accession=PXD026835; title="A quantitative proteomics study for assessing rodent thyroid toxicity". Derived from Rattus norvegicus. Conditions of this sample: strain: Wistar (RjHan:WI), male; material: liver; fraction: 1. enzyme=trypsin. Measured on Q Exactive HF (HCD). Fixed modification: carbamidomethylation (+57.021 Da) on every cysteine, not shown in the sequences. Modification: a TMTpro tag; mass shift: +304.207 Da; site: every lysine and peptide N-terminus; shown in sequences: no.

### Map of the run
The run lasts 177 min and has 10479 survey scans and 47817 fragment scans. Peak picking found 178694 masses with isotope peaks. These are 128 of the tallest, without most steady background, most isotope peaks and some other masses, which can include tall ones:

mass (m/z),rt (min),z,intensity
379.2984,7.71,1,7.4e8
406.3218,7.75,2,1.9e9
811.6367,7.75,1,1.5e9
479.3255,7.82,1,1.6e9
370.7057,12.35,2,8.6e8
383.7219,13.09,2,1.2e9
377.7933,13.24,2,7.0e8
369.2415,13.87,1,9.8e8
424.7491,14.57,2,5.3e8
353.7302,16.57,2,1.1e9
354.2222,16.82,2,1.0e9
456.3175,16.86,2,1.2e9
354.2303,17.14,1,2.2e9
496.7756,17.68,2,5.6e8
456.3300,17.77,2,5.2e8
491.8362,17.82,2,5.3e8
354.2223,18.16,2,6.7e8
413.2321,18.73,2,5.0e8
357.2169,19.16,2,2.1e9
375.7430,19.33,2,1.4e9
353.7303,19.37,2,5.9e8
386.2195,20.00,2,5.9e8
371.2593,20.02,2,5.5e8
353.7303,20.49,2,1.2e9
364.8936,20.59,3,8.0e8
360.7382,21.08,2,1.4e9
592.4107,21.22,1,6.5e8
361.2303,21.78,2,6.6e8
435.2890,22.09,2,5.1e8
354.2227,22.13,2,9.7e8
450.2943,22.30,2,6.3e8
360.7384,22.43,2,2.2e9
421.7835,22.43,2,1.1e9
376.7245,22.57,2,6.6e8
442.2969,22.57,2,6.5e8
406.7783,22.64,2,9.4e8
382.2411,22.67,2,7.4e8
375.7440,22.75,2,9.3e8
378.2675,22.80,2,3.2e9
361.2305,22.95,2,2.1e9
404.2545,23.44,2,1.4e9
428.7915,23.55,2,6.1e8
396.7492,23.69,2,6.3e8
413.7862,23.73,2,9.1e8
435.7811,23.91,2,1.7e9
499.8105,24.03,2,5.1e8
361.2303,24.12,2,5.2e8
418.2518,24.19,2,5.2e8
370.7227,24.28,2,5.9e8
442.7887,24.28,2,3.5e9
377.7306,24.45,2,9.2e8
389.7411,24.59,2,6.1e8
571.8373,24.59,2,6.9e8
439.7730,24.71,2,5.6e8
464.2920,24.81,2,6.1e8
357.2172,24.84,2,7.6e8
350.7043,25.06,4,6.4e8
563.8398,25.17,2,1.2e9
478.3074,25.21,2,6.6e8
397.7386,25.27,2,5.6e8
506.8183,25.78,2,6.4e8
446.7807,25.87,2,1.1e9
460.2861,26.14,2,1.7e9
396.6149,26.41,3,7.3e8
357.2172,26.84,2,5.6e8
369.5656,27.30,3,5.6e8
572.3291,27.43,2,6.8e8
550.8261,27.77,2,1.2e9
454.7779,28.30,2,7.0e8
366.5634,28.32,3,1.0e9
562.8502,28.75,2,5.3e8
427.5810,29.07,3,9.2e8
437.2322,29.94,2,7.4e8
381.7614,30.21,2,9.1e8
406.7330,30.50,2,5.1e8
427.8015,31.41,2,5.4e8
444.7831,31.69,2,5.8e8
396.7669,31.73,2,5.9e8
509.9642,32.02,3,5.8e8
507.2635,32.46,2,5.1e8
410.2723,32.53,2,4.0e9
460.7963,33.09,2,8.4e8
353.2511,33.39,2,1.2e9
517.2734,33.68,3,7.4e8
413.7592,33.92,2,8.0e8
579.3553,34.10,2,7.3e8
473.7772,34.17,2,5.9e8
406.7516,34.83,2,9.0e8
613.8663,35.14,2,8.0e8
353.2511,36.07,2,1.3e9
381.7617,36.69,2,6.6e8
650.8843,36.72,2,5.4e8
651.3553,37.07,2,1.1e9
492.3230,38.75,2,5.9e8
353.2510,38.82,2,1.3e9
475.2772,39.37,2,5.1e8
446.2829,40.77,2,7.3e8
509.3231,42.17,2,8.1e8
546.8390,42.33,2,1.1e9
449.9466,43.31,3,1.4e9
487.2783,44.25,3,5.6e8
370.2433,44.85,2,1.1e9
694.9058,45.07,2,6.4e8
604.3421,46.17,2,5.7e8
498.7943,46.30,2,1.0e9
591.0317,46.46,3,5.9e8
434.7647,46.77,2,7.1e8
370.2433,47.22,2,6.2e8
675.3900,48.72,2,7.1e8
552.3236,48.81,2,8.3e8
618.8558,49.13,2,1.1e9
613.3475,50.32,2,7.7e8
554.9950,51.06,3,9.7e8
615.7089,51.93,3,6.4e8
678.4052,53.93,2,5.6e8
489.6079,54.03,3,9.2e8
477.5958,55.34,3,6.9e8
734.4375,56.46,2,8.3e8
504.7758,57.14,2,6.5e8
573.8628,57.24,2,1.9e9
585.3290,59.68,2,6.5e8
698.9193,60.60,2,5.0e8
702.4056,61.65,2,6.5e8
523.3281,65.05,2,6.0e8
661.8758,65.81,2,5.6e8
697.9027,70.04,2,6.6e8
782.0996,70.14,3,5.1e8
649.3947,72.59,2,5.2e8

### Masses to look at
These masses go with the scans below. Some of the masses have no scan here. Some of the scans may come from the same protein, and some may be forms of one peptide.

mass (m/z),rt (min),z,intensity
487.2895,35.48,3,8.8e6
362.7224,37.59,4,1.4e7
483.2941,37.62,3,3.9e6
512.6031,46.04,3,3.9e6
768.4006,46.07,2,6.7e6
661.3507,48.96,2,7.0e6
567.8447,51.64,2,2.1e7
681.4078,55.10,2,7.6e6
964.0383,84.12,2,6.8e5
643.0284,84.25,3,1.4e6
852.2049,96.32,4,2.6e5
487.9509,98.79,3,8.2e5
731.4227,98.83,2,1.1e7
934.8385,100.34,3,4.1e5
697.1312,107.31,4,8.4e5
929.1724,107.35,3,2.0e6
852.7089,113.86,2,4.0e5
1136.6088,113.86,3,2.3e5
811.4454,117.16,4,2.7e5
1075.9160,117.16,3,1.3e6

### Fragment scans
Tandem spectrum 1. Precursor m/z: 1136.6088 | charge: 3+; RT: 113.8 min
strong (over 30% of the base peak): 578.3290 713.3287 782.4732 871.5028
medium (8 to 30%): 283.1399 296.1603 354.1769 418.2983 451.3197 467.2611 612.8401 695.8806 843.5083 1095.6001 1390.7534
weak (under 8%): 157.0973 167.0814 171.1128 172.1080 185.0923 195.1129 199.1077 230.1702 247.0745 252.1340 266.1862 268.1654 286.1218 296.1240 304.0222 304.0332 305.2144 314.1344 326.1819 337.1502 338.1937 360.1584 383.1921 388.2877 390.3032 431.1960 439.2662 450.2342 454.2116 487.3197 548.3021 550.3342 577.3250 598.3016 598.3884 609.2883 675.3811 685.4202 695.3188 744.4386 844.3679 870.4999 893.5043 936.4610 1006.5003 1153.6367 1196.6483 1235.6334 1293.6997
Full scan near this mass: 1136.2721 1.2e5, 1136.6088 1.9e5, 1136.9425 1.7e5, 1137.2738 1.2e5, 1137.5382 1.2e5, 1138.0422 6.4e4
Best match: LCPPVPGQALM(+15.99)DMVVSPPTPSEPSFK picked at isotope +2
Assignment confidence: 0.45
Also possible: LCPPVPGQALMDM(+15.99)VVSPPTPSEPSFK picked at isotope +2 (confidence 0.45)
Source protein: Alanine aminotransferase 1 (Gpt, P25409)
Annotation (best match):
  451.3197 y1
  598.3884 y2
  685.4202 y3
  782.4732 y4
  1095.6001 y7
  548.3021 y7^2
  1196.6483 y8
  1293.6997 y9
  1390.7534 y10
  695.8806 y10^2
  418.2983 b1
  578.3290 b2
  675.3811 b3
  871.5028 b5
  1153.6367 b8
  893.5043 y5-H2O
  390.3032 a1
  550.3342 a2
  843.5083 a5
  157.0973 int(SP-CO)
  167.0814 int(SP-H2O)
  171.1128 int(PT-CO)
  185.0923 int(SP)
  195.1129 int(PP)
  199.1077 int(PT)
  247.0745 int(DM)
  283.1399 int(PGQ)
  296.1240 int(PSE-H2O)
  296.1603 int(PPT)
  314.1344 int(PSE)
  354.1769 int(PGQA)
  383.1921 int(SPPT)
  454.2116 int(CPPV)
  467.2611 int(PGQAL)
  609.2883 int(PPTPSE)
  305.2144 cleaved tag

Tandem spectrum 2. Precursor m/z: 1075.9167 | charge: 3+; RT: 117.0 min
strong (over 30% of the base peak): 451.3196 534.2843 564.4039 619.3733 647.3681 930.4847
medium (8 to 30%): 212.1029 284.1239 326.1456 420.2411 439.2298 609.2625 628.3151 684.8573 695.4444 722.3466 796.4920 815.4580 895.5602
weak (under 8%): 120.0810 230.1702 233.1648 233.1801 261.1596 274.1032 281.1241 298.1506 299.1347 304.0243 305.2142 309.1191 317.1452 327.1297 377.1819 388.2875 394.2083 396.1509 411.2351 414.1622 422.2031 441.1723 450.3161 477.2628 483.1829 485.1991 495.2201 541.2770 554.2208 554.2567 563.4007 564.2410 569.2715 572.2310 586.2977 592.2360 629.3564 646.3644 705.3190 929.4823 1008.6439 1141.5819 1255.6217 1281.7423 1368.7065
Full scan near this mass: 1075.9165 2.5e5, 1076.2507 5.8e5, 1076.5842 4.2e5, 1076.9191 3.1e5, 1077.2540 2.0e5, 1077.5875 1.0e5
Best match: DGGIPADPNNIFLSTGASDAIVTMLK
Assignment confidence: 0.99
Source protein: Alanine aminotransferase 1 (Gpt, P25409)
Annotation:
  451.3196 y1
  564.4039 y2
  695.4444 y3
  796.4920 y4
  895.5602 y5
  1008.6439 y6
  1281.7423 y9
  420.2411 b1
  477.2628 b2
  534.2843 b3
  647.3681 b4
  815.4580 b6
  930.4847 b7
  1141.5819 b9
  1255.6217 b10
  1368.7065 b11
  629.3564 b4-H2O
  619.3733 a4
  212.1029 int(PN)
  233.1648 int(IF-CO)
  261.1596 int(IF)
  274.1032 int(ASD)
  284.1239 int(PAD)
  317.1452 int(STGA)
  326.1456 int(PNN)
  327.1297 int(DPN)
  439.2298 int(PNNI)
  441.1723 int(DPNN)
  495.2201 int(PADPN)
  586.2977 int(PNNIF)
  609.2625 int(PADPNN)
  120.0810 F immonium
  305.2142 cleaved tag

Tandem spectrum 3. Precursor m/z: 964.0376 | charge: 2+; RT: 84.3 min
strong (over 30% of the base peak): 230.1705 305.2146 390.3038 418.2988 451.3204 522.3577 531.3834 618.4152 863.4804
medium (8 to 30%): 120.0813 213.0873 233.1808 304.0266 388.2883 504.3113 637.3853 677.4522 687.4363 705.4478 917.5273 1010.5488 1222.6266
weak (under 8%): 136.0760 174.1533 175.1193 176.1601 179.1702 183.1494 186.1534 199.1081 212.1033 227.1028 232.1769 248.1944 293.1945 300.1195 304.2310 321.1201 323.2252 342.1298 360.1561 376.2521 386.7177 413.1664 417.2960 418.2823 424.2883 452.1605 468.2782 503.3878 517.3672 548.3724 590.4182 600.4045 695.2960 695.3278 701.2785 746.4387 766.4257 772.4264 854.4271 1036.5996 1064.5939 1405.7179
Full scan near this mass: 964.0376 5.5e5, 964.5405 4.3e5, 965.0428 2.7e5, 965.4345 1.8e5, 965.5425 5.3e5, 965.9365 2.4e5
Best match: LLSSPDFPEDAK
Assignment confidence: 0.99
Source protein: Alanine aminotransferase 1 (Gpt, P25409)
Annotation:
  451.3204 y1
  522.3577 y2
  637.3853 y3
  766.4257 y4
  863.4804 y5
  1010.5488 y6
  1222.6266 y8
  418.2988 b1
  531.3834 b2
  618.4152 b3
  705.4478 b4
  917.5273 b6
  1064.5939 b7
  1405.7179 b10
  600.4045 b3-H2O
  687.4363 b4-H2O
  390.3038 a1
  503.3878 a2
  590.4182 a3
  677.4522 a4
  1036.5996 a7
  199.1081 int(PE-CO)
  213.0873 int(PD)
  227.1028 int(PE)
  300.1195 int(SPD)
  342.1298 int(PED)
  360.1561 int(PDF)
  413.1664 int(PEDA)
  701.2785 int(PDFPED)
  120.0813 F immonium
  305.2146 cleaved tag

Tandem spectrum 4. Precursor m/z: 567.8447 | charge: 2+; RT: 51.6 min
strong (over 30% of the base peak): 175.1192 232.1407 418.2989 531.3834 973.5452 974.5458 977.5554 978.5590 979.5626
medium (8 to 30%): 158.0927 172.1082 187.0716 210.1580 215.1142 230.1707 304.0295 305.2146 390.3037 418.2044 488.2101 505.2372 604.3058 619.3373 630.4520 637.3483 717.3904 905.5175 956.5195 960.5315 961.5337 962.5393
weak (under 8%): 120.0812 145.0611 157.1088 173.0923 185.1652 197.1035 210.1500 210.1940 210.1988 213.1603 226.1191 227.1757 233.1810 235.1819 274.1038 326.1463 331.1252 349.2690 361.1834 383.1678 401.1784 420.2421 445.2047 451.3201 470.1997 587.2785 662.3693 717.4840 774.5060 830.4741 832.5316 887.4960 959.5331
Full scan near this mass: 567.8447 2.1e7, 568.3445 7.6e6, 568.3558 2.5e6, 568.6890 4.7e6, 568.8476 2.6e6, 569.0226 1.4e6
Best match: LLVSGEGR
Assignment confidence: 0.99
Source protein: Alanine aminotransferase 1 (Gpt, P25409)
Annotation:
  175.1192 y1
  232.1407 y2
  361.1834 y3
  418.2044 y4
  505.2372 y5
  604.3058 y6
  717.3904 y7
  418.2989 b1
  531.3834 b2
  630.4520 b3
  717.4840 b4
  774.5060 b5
  157.1088 y1-H2O
  158.0927 y1-NH3
  215.1142 y2-NH3
  401.1784 y4-NH3
  488.2101 y5-NH3
  587.2785 y6-NH3
  390.3037 a1
  145.0611 int(SG)
  185.1652 int(LV-CO)
  187.0716 int(GE)
  213.1603 int(LV)
  274.1038 int(SGE)
  331.1252 int(SGEG)
  305.2146 cleaved tag

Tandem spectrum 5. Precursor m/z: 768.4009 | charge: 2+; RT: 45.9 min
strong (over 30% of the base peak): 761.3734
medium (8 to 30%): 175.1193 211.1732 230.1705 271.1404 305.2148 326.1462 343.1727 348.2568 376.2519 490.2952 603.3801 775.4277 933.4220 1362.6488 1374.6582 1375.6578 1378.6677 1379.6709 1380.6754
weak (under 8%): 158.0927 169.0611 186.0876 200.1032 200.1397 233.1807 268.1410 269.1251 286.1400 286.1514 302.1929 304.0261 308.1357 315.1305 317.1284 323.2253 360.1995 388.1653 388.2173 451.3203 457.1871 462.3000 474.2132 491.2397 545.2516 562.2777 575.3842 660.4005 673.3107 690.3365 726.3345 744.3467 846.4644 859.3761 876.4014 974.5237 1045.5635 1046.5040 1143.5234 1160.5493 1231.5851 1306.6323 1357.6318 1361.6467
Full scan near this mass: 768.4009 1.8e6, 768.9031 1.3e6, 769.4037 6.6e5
Best match: ANIGDAQAMGQR
Assignment confidence: 0.99
Source protein: Alanine aminotransferase 1 (Gpt, P25409)
Annotation:
  175.1193 y1
  360.1995 y3
  491.2397 y4
  562.2777 y5
  690.3365 y6
  761.3734 y7
  876.4014 y8
  933.4220 y9
  1046.5040 y10
  1160.5493 y11
  376.2519 b1
  490.2952 b2
  603.3801 b3
  660.4005 b4
  775.4277 b5
  846.4644 b6
  974.5237 b7
  1045.5635 b8
  158.0927 y1-NH3
  286.1514 y2-NH3
  343.1727 y3-NH3
  474.2132 y4-NH3
  545.2516 y5-NH3
  673.3107 y6-NH3
  744.3467 y7-NH3
  859.3761 y8-NH3
  1143.5234 y11-NH3
  348.2568 a1
  462.3000 a2
  575.3842 a3
  186.0876 int(GQ)
  200.1032 int(AQ)
  271.1404 int(AQA)
  286.1400 int(IGD)
  315.1305 int(DAQ)
  317.1284 int(MGQ)
  388.1653 int(QAMG)
  305.2148 cleaved tag

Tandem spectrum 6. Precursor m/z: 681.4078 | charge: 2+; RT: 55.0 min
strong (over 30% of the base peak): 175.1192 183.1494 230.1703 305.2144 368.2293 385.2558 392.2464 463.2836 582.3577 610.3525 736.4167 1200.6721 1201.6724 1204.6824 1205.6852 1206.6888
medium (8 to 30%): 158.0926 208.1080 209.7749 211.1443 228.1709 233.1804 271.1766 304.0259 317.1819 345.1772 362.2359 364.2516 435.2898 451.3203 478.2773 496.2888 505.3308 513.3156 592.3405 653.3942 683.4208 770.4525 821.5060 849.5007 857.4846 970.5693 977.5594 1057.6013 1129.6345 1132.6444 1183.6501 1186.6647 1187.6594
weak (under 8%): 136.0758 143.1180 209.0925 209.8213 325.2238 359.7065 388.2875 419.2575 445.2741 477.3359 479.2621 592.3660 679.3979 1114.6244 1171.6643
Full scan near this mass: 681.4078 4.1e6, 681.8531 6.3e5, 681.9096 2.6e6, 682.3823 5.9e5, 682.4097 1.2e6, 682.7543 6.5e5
Best match: SISSGIQPIR
Assignment confidence: 0.99
Source protein: Alanine aminotransferase 1 (Gpt, P25409)
Annotation:
  175.1192 y1
  385.2558 y3
  513.3156 y4
  683.4208 y6
  770.4525 y7
  857.4846 y8
  970.5693 y9
  392.2464 b1
  505.3308 b2
  592.3660 b3
  679.3979 b4
  736.4167 b5
  849.5007 b6
  977.5594 b7
  158.0926 y1-NH3
  271.1766 y2-NH3
  368.2293 y3-NH3
  496.2888 y4-NH3
  364.2516 a1
  477.3359 a2
  821.5060 a6
  345.1772 int(ISSG)
  305.2144 cleaved tag

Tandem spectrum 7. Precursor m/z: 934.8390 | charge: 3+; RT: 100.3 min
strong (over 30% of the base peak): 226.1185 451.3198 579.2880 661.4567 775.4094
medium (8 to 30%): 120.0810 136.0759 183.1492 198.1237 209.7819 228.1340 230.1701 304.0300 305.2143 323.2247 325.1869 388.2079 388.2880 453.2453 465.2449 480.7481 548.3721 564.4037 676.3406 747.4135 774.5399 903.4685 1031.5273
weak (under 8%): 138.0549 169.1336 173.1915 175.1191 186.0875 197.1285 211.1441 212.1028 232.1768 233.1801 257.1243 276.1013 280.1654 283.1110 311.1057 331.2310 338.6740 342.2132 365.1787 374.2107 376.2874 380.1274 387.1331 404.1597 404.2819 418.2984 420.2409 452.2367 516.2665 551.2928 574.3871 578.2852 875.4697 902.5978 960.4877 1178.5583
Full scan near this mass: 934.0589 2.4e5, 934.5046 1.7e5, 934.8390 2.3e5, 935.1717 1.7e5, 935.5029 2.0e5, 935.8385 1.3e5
Best match: CNPVQGAM(+15.99)YSFPQVQLPLK picked at isotope +1
Assignment confidence: 0.99
Source protein: Alanine aminotransferase 1 (Gpt, P25409)
Annotation:
  451.3198 y1
  564.4037 y2
  661.4567 y3
  331.2310 y3^2
  774.5399 y4
  902.5978 y5
  465.2449 b1
  579.2880 b2
  676.3406 b3
  775.4094 b4
  903.4685 b5
  960.4877 b6
  1031.5273 b7
  1178.5583 b8
  551.2928 a2
  747.4135 a4
  875.4697 a5
  169.1336 int(PV-CO)
  183.1492 int(LP-CO)
  186.0875 int(QG)
  197.1285 int(PV)
  198.1237 int(PQ-CO)
  211.1441 int(LP)
  212.1028 int(NP)
  226.1185 int(PQ)
  228.1340 int(VQ)
  257.1243 int(QGA)
  276.1013 int(GAM(+15.99))
  283.1110 int(M(+15.99)Y-CO)
  311.1057 int(M(+15.99)Y)
  325.1869 int(PVQ)
  404.1597 int(QGAM(+15.99))
  453.2453 int(PQVQ)
  120.0810 F immonium
  136.0759 Y immonium
  305.2143 cleaved tag

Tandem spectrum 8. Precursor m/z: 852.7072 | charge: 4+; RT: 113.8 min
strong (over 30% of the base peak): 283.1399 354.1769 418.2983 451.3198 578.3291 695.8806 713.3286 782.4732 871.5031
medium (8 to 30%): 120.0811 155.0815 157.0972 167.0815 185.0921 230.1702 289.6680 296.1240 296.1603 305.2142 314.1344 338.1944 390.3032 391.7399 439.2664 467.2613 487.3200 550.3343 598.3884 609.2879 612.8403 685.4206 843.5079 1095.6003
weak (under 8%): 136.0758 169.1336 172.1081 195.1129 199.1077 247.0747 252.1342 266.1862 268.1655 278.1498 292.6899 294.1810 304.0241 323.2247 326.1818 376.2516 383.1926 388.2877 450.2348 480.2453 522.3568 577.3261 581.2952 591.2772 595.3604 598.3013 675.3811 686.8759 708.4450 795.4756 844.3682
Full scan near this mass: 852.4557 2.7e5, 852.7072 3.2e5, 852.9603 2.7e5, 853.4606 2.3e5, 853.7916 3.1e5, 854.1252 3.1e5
Best match: LCPPVPGQALM(+15.99)DMVVSPPTPSEPSFK picked at isotope +2
Assignment confidence: 0.45
Also possible: LCPPVPGQALMDM(+15.99)VVSPPTPSEPSFK picked at isotope +2 (confidence 0.40)
Source protein: Alanine aminotransferase 1 (Gpt, P25409)
Annotation (best match):
  451.3198 y1
  598.3884 y2
  685.4206 y3
  782.4732 y4
  391.7399 y4^2
  1095.6003 y7
  695.8806 y10^2
  418.2983 b1
  578.3291 b2
  675.3811 b3
  871.5031 b5
  686.8759 y10-H2O^2
  390.3032 a1
  550.3343 a2
  843.5079 a5
  155.0815 int(PG)
  157.0972 int(SP-CO)
  167.0815 int(SP-H2O)
  185.0921 int(SP)
  195.1129 int(PP)
  199.1077 int(PT)
  247.0747 int(DM)
  278.1498 int(PPT-H2O)
  283.1399 int(PGQ)
  294.1810 int(PPV)
  296.1240 int(PSE-H2O)
  296.1603 int(PPT)
  314.1344 int(PSE)
  354.1769 int(PGQA)
  383.1926 int(SPPT)
  467.2613 int(PGQAL)
  480.2453 int(PPTPS)
  609.2879 int(PPTPSE)
  120.0811 F immonium
  305.2142 cleaved tag

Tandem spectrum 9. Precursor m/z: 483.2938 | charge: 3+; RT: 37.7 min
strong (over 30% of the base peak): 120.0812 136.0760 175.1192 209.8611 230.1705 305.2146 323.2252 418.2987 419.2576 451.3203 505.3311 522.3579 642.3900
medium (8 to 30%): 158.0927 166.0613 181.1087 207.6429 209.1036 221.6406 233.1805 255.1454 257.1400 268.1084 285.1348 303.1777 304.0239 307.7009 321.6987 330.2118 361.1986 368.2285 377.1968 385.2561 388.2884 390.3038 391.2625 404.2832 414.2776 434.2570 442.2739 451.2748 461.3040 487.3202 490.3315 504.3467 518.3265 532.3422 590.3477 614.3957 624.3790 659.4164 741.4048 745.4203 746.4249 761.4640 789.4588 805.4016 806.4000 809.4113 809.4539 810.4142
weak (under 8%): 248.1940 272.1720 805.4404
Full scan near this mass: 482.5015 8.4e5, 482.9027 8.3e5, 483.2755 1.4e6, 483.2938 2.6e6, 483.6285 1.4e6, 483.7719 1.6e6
Best match: LSHFHAK
Assignment confidence: 0.99
Source protein: Alanine aminotransferase 1 (Gpt, P25409)
Annotation:
  451.3203 y1
  522.3579 y2
  659.4164 y3
  330.2118 y3^2
  418.2987 b1
  505.3311 b2
  642.3900 b3
  321.6987 b3^2
  789.4588 b4
  504.3467 y2-H2O
  487.3202 b2-H2O
  624.3790 b3-H2O
  390.3038 a1
  614.3957 a3
  761.4640 a4
  120.0812 F immonium
  305.2146 cleaved tag

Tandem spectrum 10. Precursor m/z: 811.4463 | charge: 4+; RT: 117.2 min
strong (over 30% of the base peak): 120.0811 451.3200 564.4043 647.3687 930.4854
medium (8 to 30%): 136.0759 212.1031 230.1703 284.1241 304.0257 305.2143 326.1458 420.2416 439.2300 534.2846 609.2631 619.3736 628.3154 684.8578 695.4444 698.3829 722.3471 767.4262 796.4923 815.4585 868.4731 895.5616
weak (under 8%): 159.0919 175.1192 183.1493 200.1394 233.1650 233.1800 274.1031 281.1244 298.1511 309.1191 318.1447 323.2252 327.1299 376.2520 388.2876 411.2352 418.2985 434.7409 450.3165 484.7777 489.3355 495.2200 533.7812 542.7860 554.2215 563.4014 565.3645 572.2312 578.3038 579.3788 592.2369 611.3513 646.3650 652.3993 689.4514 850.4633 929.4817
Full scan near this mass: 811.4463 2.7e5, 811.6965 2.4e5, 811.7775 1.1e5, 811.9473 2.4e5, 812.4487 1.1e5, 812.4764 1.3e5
Best match: DGGIPADP(+15.99)NNIFLSTGASDAIVTMLK picked at isotope +1
Assignment confidence: 0.55
Also possible: DGGIPADPNNIFLSTGASDAIVTM(+15.99)LK picked at isotope +1 (confidence 0.35)
Source protein: Alanine aminotransferase 1 (Gpt, P25409)
Annotation (best match):
  451.3200 y1
  564.4043 y2
  695.4444 y3
  796.4923 y4
  895.5616 y5
  420.2416 b1
  534.2846 b3
  647.3687 b4
  815.4585 b6
  930.4854 b7
  619.3736 a4
  274.1031 int(ASD)
  284.1241 int(PAD)
  120.0811 F immonium
  305.2143 cleaved tag

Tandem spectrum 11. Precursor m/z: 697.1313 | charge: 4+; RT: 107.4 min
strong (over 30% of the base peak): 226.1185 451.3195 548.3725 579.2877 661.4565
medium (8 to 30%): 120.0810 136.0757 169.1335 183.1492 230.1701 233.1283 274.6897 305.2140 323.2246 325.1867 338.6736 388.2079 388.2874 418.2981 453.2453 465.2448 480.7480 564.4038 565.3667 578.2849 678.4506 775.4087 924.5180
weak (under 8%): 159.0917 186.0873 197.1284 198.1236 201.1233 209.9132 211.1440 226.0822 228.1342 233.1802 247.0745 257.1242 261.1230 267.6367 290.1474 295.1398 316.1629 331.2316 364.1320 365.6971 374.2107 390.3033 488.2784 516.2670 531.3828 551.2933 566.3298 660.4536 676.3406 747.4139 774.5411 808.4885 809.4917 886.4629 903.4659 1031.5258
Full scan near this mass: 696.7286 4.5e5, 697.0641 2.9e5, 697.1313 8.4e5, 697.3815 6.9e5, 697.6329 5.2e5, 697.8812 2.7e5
Best match: CNPVQGAMYSFPQVQLPLK
Assignment confidence: 0.99
Source protein: Alanine aminotransferase 1 (Gpt, P25409)
Annotation:
  451.3195 y1
  564.4038 y2
  661.4565 y3
  331.2316 y3^2
  774.5411 y4
  565.3667 y7^2
  465.2448 b1
  579.2877 b2
  676.3406 b3
  775.4087 b4
  903.4659 b5
  1031.5258 b7
  551.2933 a2
  747.4139 a4
  169.1335 int(PV-CO)
  183.1492 int(LP-CO)
  186.0873 int(QG)
  197.1284 int(PV)
  198.1236 int(PQ-CO)
  211.1440 int(LP)
  226.1185 int(PQ)
  228.1342 int(VQ)
  257.1242 int(QGA)
  325.1867 int(PVQ)
  453.2453 int(PQVQ)
  566.3298 int(PQVQL)
  120.0810 F immonium
  136.0757 Y immonium
  305.2140 cleaved tag
Another precursor seems to contribute: IFLMDLNEPYPK, 3+, precursor 696.73. Ions: y2 548.3725, b3 678.4506, y4 808.4885, b4 809.4917, b5 924.5180

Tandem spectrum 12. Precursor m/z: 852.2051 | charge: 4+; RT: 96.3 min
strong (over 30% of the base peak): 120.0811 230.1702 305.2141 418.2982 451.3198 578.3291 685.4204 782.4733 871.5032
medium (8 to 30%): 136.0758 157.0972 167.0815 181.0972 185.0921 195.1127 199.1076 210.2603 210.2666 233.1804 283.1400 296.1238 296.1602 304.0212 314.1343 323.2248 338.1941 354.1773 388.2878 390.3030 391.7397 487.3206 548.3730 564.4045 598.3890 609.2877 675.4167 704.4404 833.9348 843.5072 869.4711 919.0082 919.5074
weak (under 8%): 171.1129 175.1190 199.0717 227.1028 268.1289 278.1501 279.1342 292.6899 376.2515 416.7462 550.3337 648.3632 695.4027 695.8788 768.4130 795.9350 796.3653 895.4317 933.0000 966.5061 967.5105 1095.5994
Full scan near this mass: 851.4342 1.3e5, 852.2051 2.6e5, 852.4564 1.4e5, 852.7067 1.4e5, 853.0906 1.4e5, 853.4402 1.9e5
Best match: LCPPVPGQALM(+15.99)DMVVSPPTPSEPSFK
Assignment confidence: 0.45
Also possible: LCPPVPGQALMDM(+15.99)VVSPPTPSEPSFK (confidence 0.45)
Source protein: Alanine aminotransferase 1 (Gpt, P25409)
Annotation (best match):
  451.3198 y1
  598.3890 y2
  685.4204 y3
  782.4733 y4
  391.7397 y4^2
  1095.5994 y7
  695.8788 y10^2
  418.2982 b1
  578.3291 b2
  871.5032 b5
  390.3030 a1
  550.3337 a2
  843.5072 a5
  157.0972 int(SP-CO)
  167.0815 int(SP-H2O)
  171.1129 int(PT-CO)
  181.0972 int(PT-H2O)
  185.0921 int(SP)
  195.1127 int(PP)
  199.1076 int(PT)
  227.1028 int(EP)
  278.1501 int(PPT-H2O)
  283.1400 int(PGQ)
  296.1238 int(PSE-H2O)
  296.1602 int(PPT)
  314.1343 int(PSE)
  354.1773 int(PGQA)
  609.2877 int(PPTPSE)
  120.0811 F immonium
  305.2141 cleaved tag

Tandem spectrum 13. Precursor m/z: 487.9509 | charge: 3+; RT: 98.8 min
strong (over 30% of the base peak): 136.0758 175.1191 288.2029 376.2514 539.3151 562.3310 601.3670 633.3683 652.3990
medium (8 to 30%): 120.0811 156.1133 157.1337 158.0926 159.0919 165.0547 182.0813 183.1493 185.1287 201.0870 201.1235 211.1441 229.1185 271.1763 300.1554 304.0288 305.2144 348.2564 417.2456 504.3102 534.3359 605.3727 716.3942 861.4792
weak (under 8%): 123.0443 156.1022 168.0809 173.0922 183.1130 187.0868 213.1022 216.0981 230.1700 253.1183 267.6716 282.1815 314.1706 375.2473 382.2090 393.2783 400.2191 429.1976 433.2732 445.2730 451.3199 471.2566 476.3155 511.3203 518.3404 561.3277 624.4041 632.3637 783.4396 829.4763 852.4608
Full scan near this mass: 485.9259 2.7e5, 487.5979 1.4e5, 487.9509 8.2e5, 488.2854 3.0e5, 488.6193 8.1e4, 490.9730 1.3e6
Best match: AWALDIAELR
Assignment confidence: 0.99
Source protein: Alanine aminotransferase 1 (Gpt, P25409)
Annotation:
  175.1191 y1
  288.2029 y2
  417.2456 y3
  601.3670 y5
  716.3942 y6
  829.4763 y7
  376.2514 b1
  562.3310 b2
  633.3683 b3
  861.4792 b5
  158.0926 y1-NH3
  271.1763 y2-NH3
  400.2191 y3-NH3
  471.2566 y4-NH3
  348.2564 a1
  534.3359 a2
  605.3727 a3
  157.1337 int(AL-CO)
  173.0922 int(AE-CO)
  185.1287 int(AL)
  201.0870 int(AE)
  201.1235 int(LD-CO)
  229.1185 int(LD)
  300.1554 int(ALD)
  314.1706 int(IAE)
  429.1976 int(DIAE)
  159.0919 W immonium
  305.2144 cleaved tag

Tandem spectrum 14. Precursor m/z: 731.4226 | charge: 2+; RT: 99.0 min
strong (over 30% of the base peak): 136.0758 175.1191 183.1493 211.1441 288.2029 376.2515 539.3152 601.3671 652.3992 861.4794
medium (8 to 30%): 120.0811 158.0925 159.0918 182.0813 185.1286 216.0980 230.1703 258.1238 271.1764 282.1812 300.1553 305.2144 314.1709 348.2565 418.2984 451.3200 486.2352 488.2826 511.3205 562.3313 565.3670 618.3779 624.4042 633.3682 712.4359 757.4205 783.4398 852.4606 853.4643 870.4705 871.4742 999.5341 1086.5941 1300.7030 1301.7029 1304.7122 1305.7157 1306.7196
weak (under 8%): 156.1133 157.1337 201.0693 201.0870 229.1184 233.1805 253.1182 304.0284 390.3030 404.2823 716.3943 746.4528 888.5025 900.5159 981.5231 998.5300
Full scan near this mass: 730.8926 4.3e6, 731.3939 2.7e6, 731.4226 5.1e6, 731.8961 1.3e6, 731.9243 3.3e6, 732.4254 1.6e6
The same neutral mass as scan 13, at another charge and at about the same time. Recurring here: that scan's b1, b2, b3, b5, y1, y2, y5 and y6.
Best match: AWALDIAELR
Assignment confidence: 0.99
Source protein: Alanine aminotransferase 1 (Gpt, P25409)
Annotation:
  175.1191 y1
  288.2029 y2
  488.2826 y4
  601.3671 y5
  716.3943 y6
  900.5159 y8
  1086.5941 y9
  376.2515 b1
  562.3313 b2
  633.3682 b3
  746.4528 b4
  861.4794 b5
  158.0925 y1-NH3
  271.1764 y2-NH3
  348.2565 a1
  300.1553 int(ALD)
  314.1709 int(IAE)
  486.2352 int(WALD)
  159.0918 W immonium
  305.2144 cleaved tag

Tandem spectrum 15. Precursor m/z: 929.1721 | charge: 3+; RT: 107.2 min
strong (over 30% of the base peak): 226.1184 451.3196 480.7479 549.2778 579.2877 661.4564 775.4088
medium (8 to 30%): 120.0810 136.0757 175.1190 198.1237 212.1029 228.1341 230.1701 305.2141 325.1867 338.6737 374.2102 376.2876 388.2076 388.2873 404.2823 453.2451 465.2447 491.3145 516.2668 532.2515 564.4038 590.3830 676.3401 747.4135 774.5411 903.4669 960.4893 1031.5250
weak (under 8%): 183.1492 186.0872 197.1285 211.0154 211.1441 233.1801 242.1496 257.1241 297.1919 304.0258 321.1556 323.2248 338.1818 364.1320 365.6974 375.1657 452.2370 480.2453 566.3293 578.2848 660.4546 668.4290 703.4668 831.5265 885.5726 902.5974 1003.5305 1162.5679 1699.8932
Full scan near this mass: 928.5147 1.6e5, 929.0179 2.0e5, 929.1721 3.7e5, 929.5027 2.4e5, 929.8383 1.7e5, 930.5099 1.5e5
The same neutral mass as scan 11, in a different charge state and at about the same time. The peaks in common include that scan's b3, b4, b5, b7, y1, y2, y3 and y4.
Best match: CNPVQGAMYSFPQVQLPLK
Assignment confidence: 0.99
Source protein: Alanine aminotransferase 1 (Gpt, P25409)
Annotation:
  451.3196 y1
  564.4038 y2
  661.4564 y3
  774.5411 y4
  902.5974 y5
  465.2447 b1
  579.2877 b2
  676.3401 b3
  775.4088 b4
  903.4669 b5
  960.4893 b6
  1031.5250 b7
  1162.5679 b8
  885.5726 y5-NH3
  747.4135 a4
  1003.5305 a7
  257.1241 int(QGA)
  325.1867 int(PVQ)
  453.2451 int(PQVQ)
  566.3293 int(PQVQL)
  120.0810 F immonium
  136.0757 Y immonium
  305.2141 cleaved tag

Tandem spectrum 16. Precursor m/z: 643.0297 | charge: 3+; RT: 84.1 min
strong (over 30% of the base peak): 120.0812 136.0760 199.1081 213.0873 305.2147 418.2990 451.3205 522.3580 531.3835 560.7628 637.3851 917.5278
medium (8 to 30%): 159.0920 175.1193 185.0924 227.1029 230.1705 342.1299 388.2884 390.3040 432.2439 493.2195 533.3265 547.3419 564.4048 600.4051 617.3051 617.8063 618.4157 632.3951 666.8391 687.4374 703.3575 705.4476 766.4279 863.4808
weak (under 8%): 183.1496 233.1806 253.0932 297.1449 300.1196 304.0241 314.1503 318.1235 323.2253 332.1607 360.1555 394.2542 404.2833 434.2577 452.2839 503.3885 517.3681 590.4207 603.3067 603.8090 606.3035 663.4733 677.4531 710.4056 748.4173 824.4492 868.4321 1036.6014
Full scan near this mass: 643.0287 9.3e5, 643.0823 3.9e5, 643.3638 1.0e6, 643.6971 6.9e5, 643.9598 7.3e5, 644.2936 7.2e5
The same neutral mass as scan 3, at another charge and at about the same time. Recurring here: scan 3's b3, b4, b6, y1, y2, y3, y4 and y5.
Best match: LLSSPDFPEDAK
Assignment confidence: 0.99
Source protein: Alanine aminotransferase 1 (Gpt, P25409)
Annotation:
  451.3205 y1
  522.3580 y2
  637.3851 y3
  766.4279 y4
  863.4808 y5
  432.2439 y5^2
  418.2990 b1
  531.3835 b2
  618.4157 b3
  705.4476 b4
  917.5278 b6
  748.4173 y4-H2O
  603.3067 y8-NH3^2
  600.4051 b3-H2O
  687.4374 b4-H2O
  390.3040 a1
  503.3885 a2
  590.4207 a3
  677.4531 a4
  185.0924 int(SP)
  199.1081 int(PE-CO)
  213.0873 int(PD)
  227.1029 int(PE)
  300.1196 int(SPD)
  342.1299 int(PED)
  360.1555 int(PDF)
  120.0812 F immonium
  305.2147 cleaved tag

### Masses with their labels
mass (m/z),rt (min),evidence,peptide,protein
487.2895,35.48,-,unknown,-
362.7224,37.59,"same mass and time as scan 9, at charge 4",LSHFHAK,Gpt
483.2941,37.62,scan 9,LSHFHAK,Gpt
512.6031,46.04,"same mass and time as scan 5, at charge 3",ANIGDAQAMGQR,Gpt
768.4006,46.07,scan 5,ANIGDAQAMGQR,Gpt
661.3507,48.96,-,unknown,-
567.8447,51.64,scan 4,LLVSGEGR,Gpt
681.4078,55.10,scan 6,SISSGIQPIR,Gpt
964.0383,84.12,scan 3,LLSSPDFPEDAK,Gpt
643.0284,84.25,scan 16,LLSSPDFPEDAK,Gpt
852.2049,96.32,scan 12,LCPPVPGQALM(+15.99)DMVVSPPTPSEPSFK (site uncertain),Gpt
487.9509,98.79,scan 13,AWALDIAELR,Gpt
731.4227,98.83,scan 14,AWALDIAELR,Gpt
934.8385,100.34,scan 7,CNPVQGAM(+15.99)YSFPQVQLPLK picked at isotope +1,Gpt
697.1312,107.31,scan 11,CNPVQGAMYSFPQVQLPLK,Gpt
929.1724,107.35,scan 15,CNPVQGAMYSFPQVQLPLK,Gpt
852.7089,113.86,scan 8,LCPPVPGQALM(+15.99)DMVVSPPTPSEPSFK picked at isotope +2 (site uncertain),Gpt
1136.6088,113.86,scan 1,LCPPVPGQALM(+15.99)DMVVSPPTPSEPSFK picked at isotope +2 (site uncertain),Gpt
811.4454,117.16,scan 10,DGGIPADP(+15.99)NNIFLSTGASDAIVTMLK picked at isotope +1 (site uncertain),Gpt
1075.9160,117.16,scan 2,DGGIPADPNNIFLSTGASDAIVTMLK,Gpt

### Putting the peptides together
- Scans 1, 2, 3, 4, 5, 6, 7, 8, 9, 10, 11, 12, 13, 14, 15 and 16: 9 peptides of Alanine aminotransferase 1 (Gpt, P25409). These scans cover residues 66-77, 94-105, 124-133, 144-177, 213-222, 348-373, 405-423 and 484-490 of its 496 residues.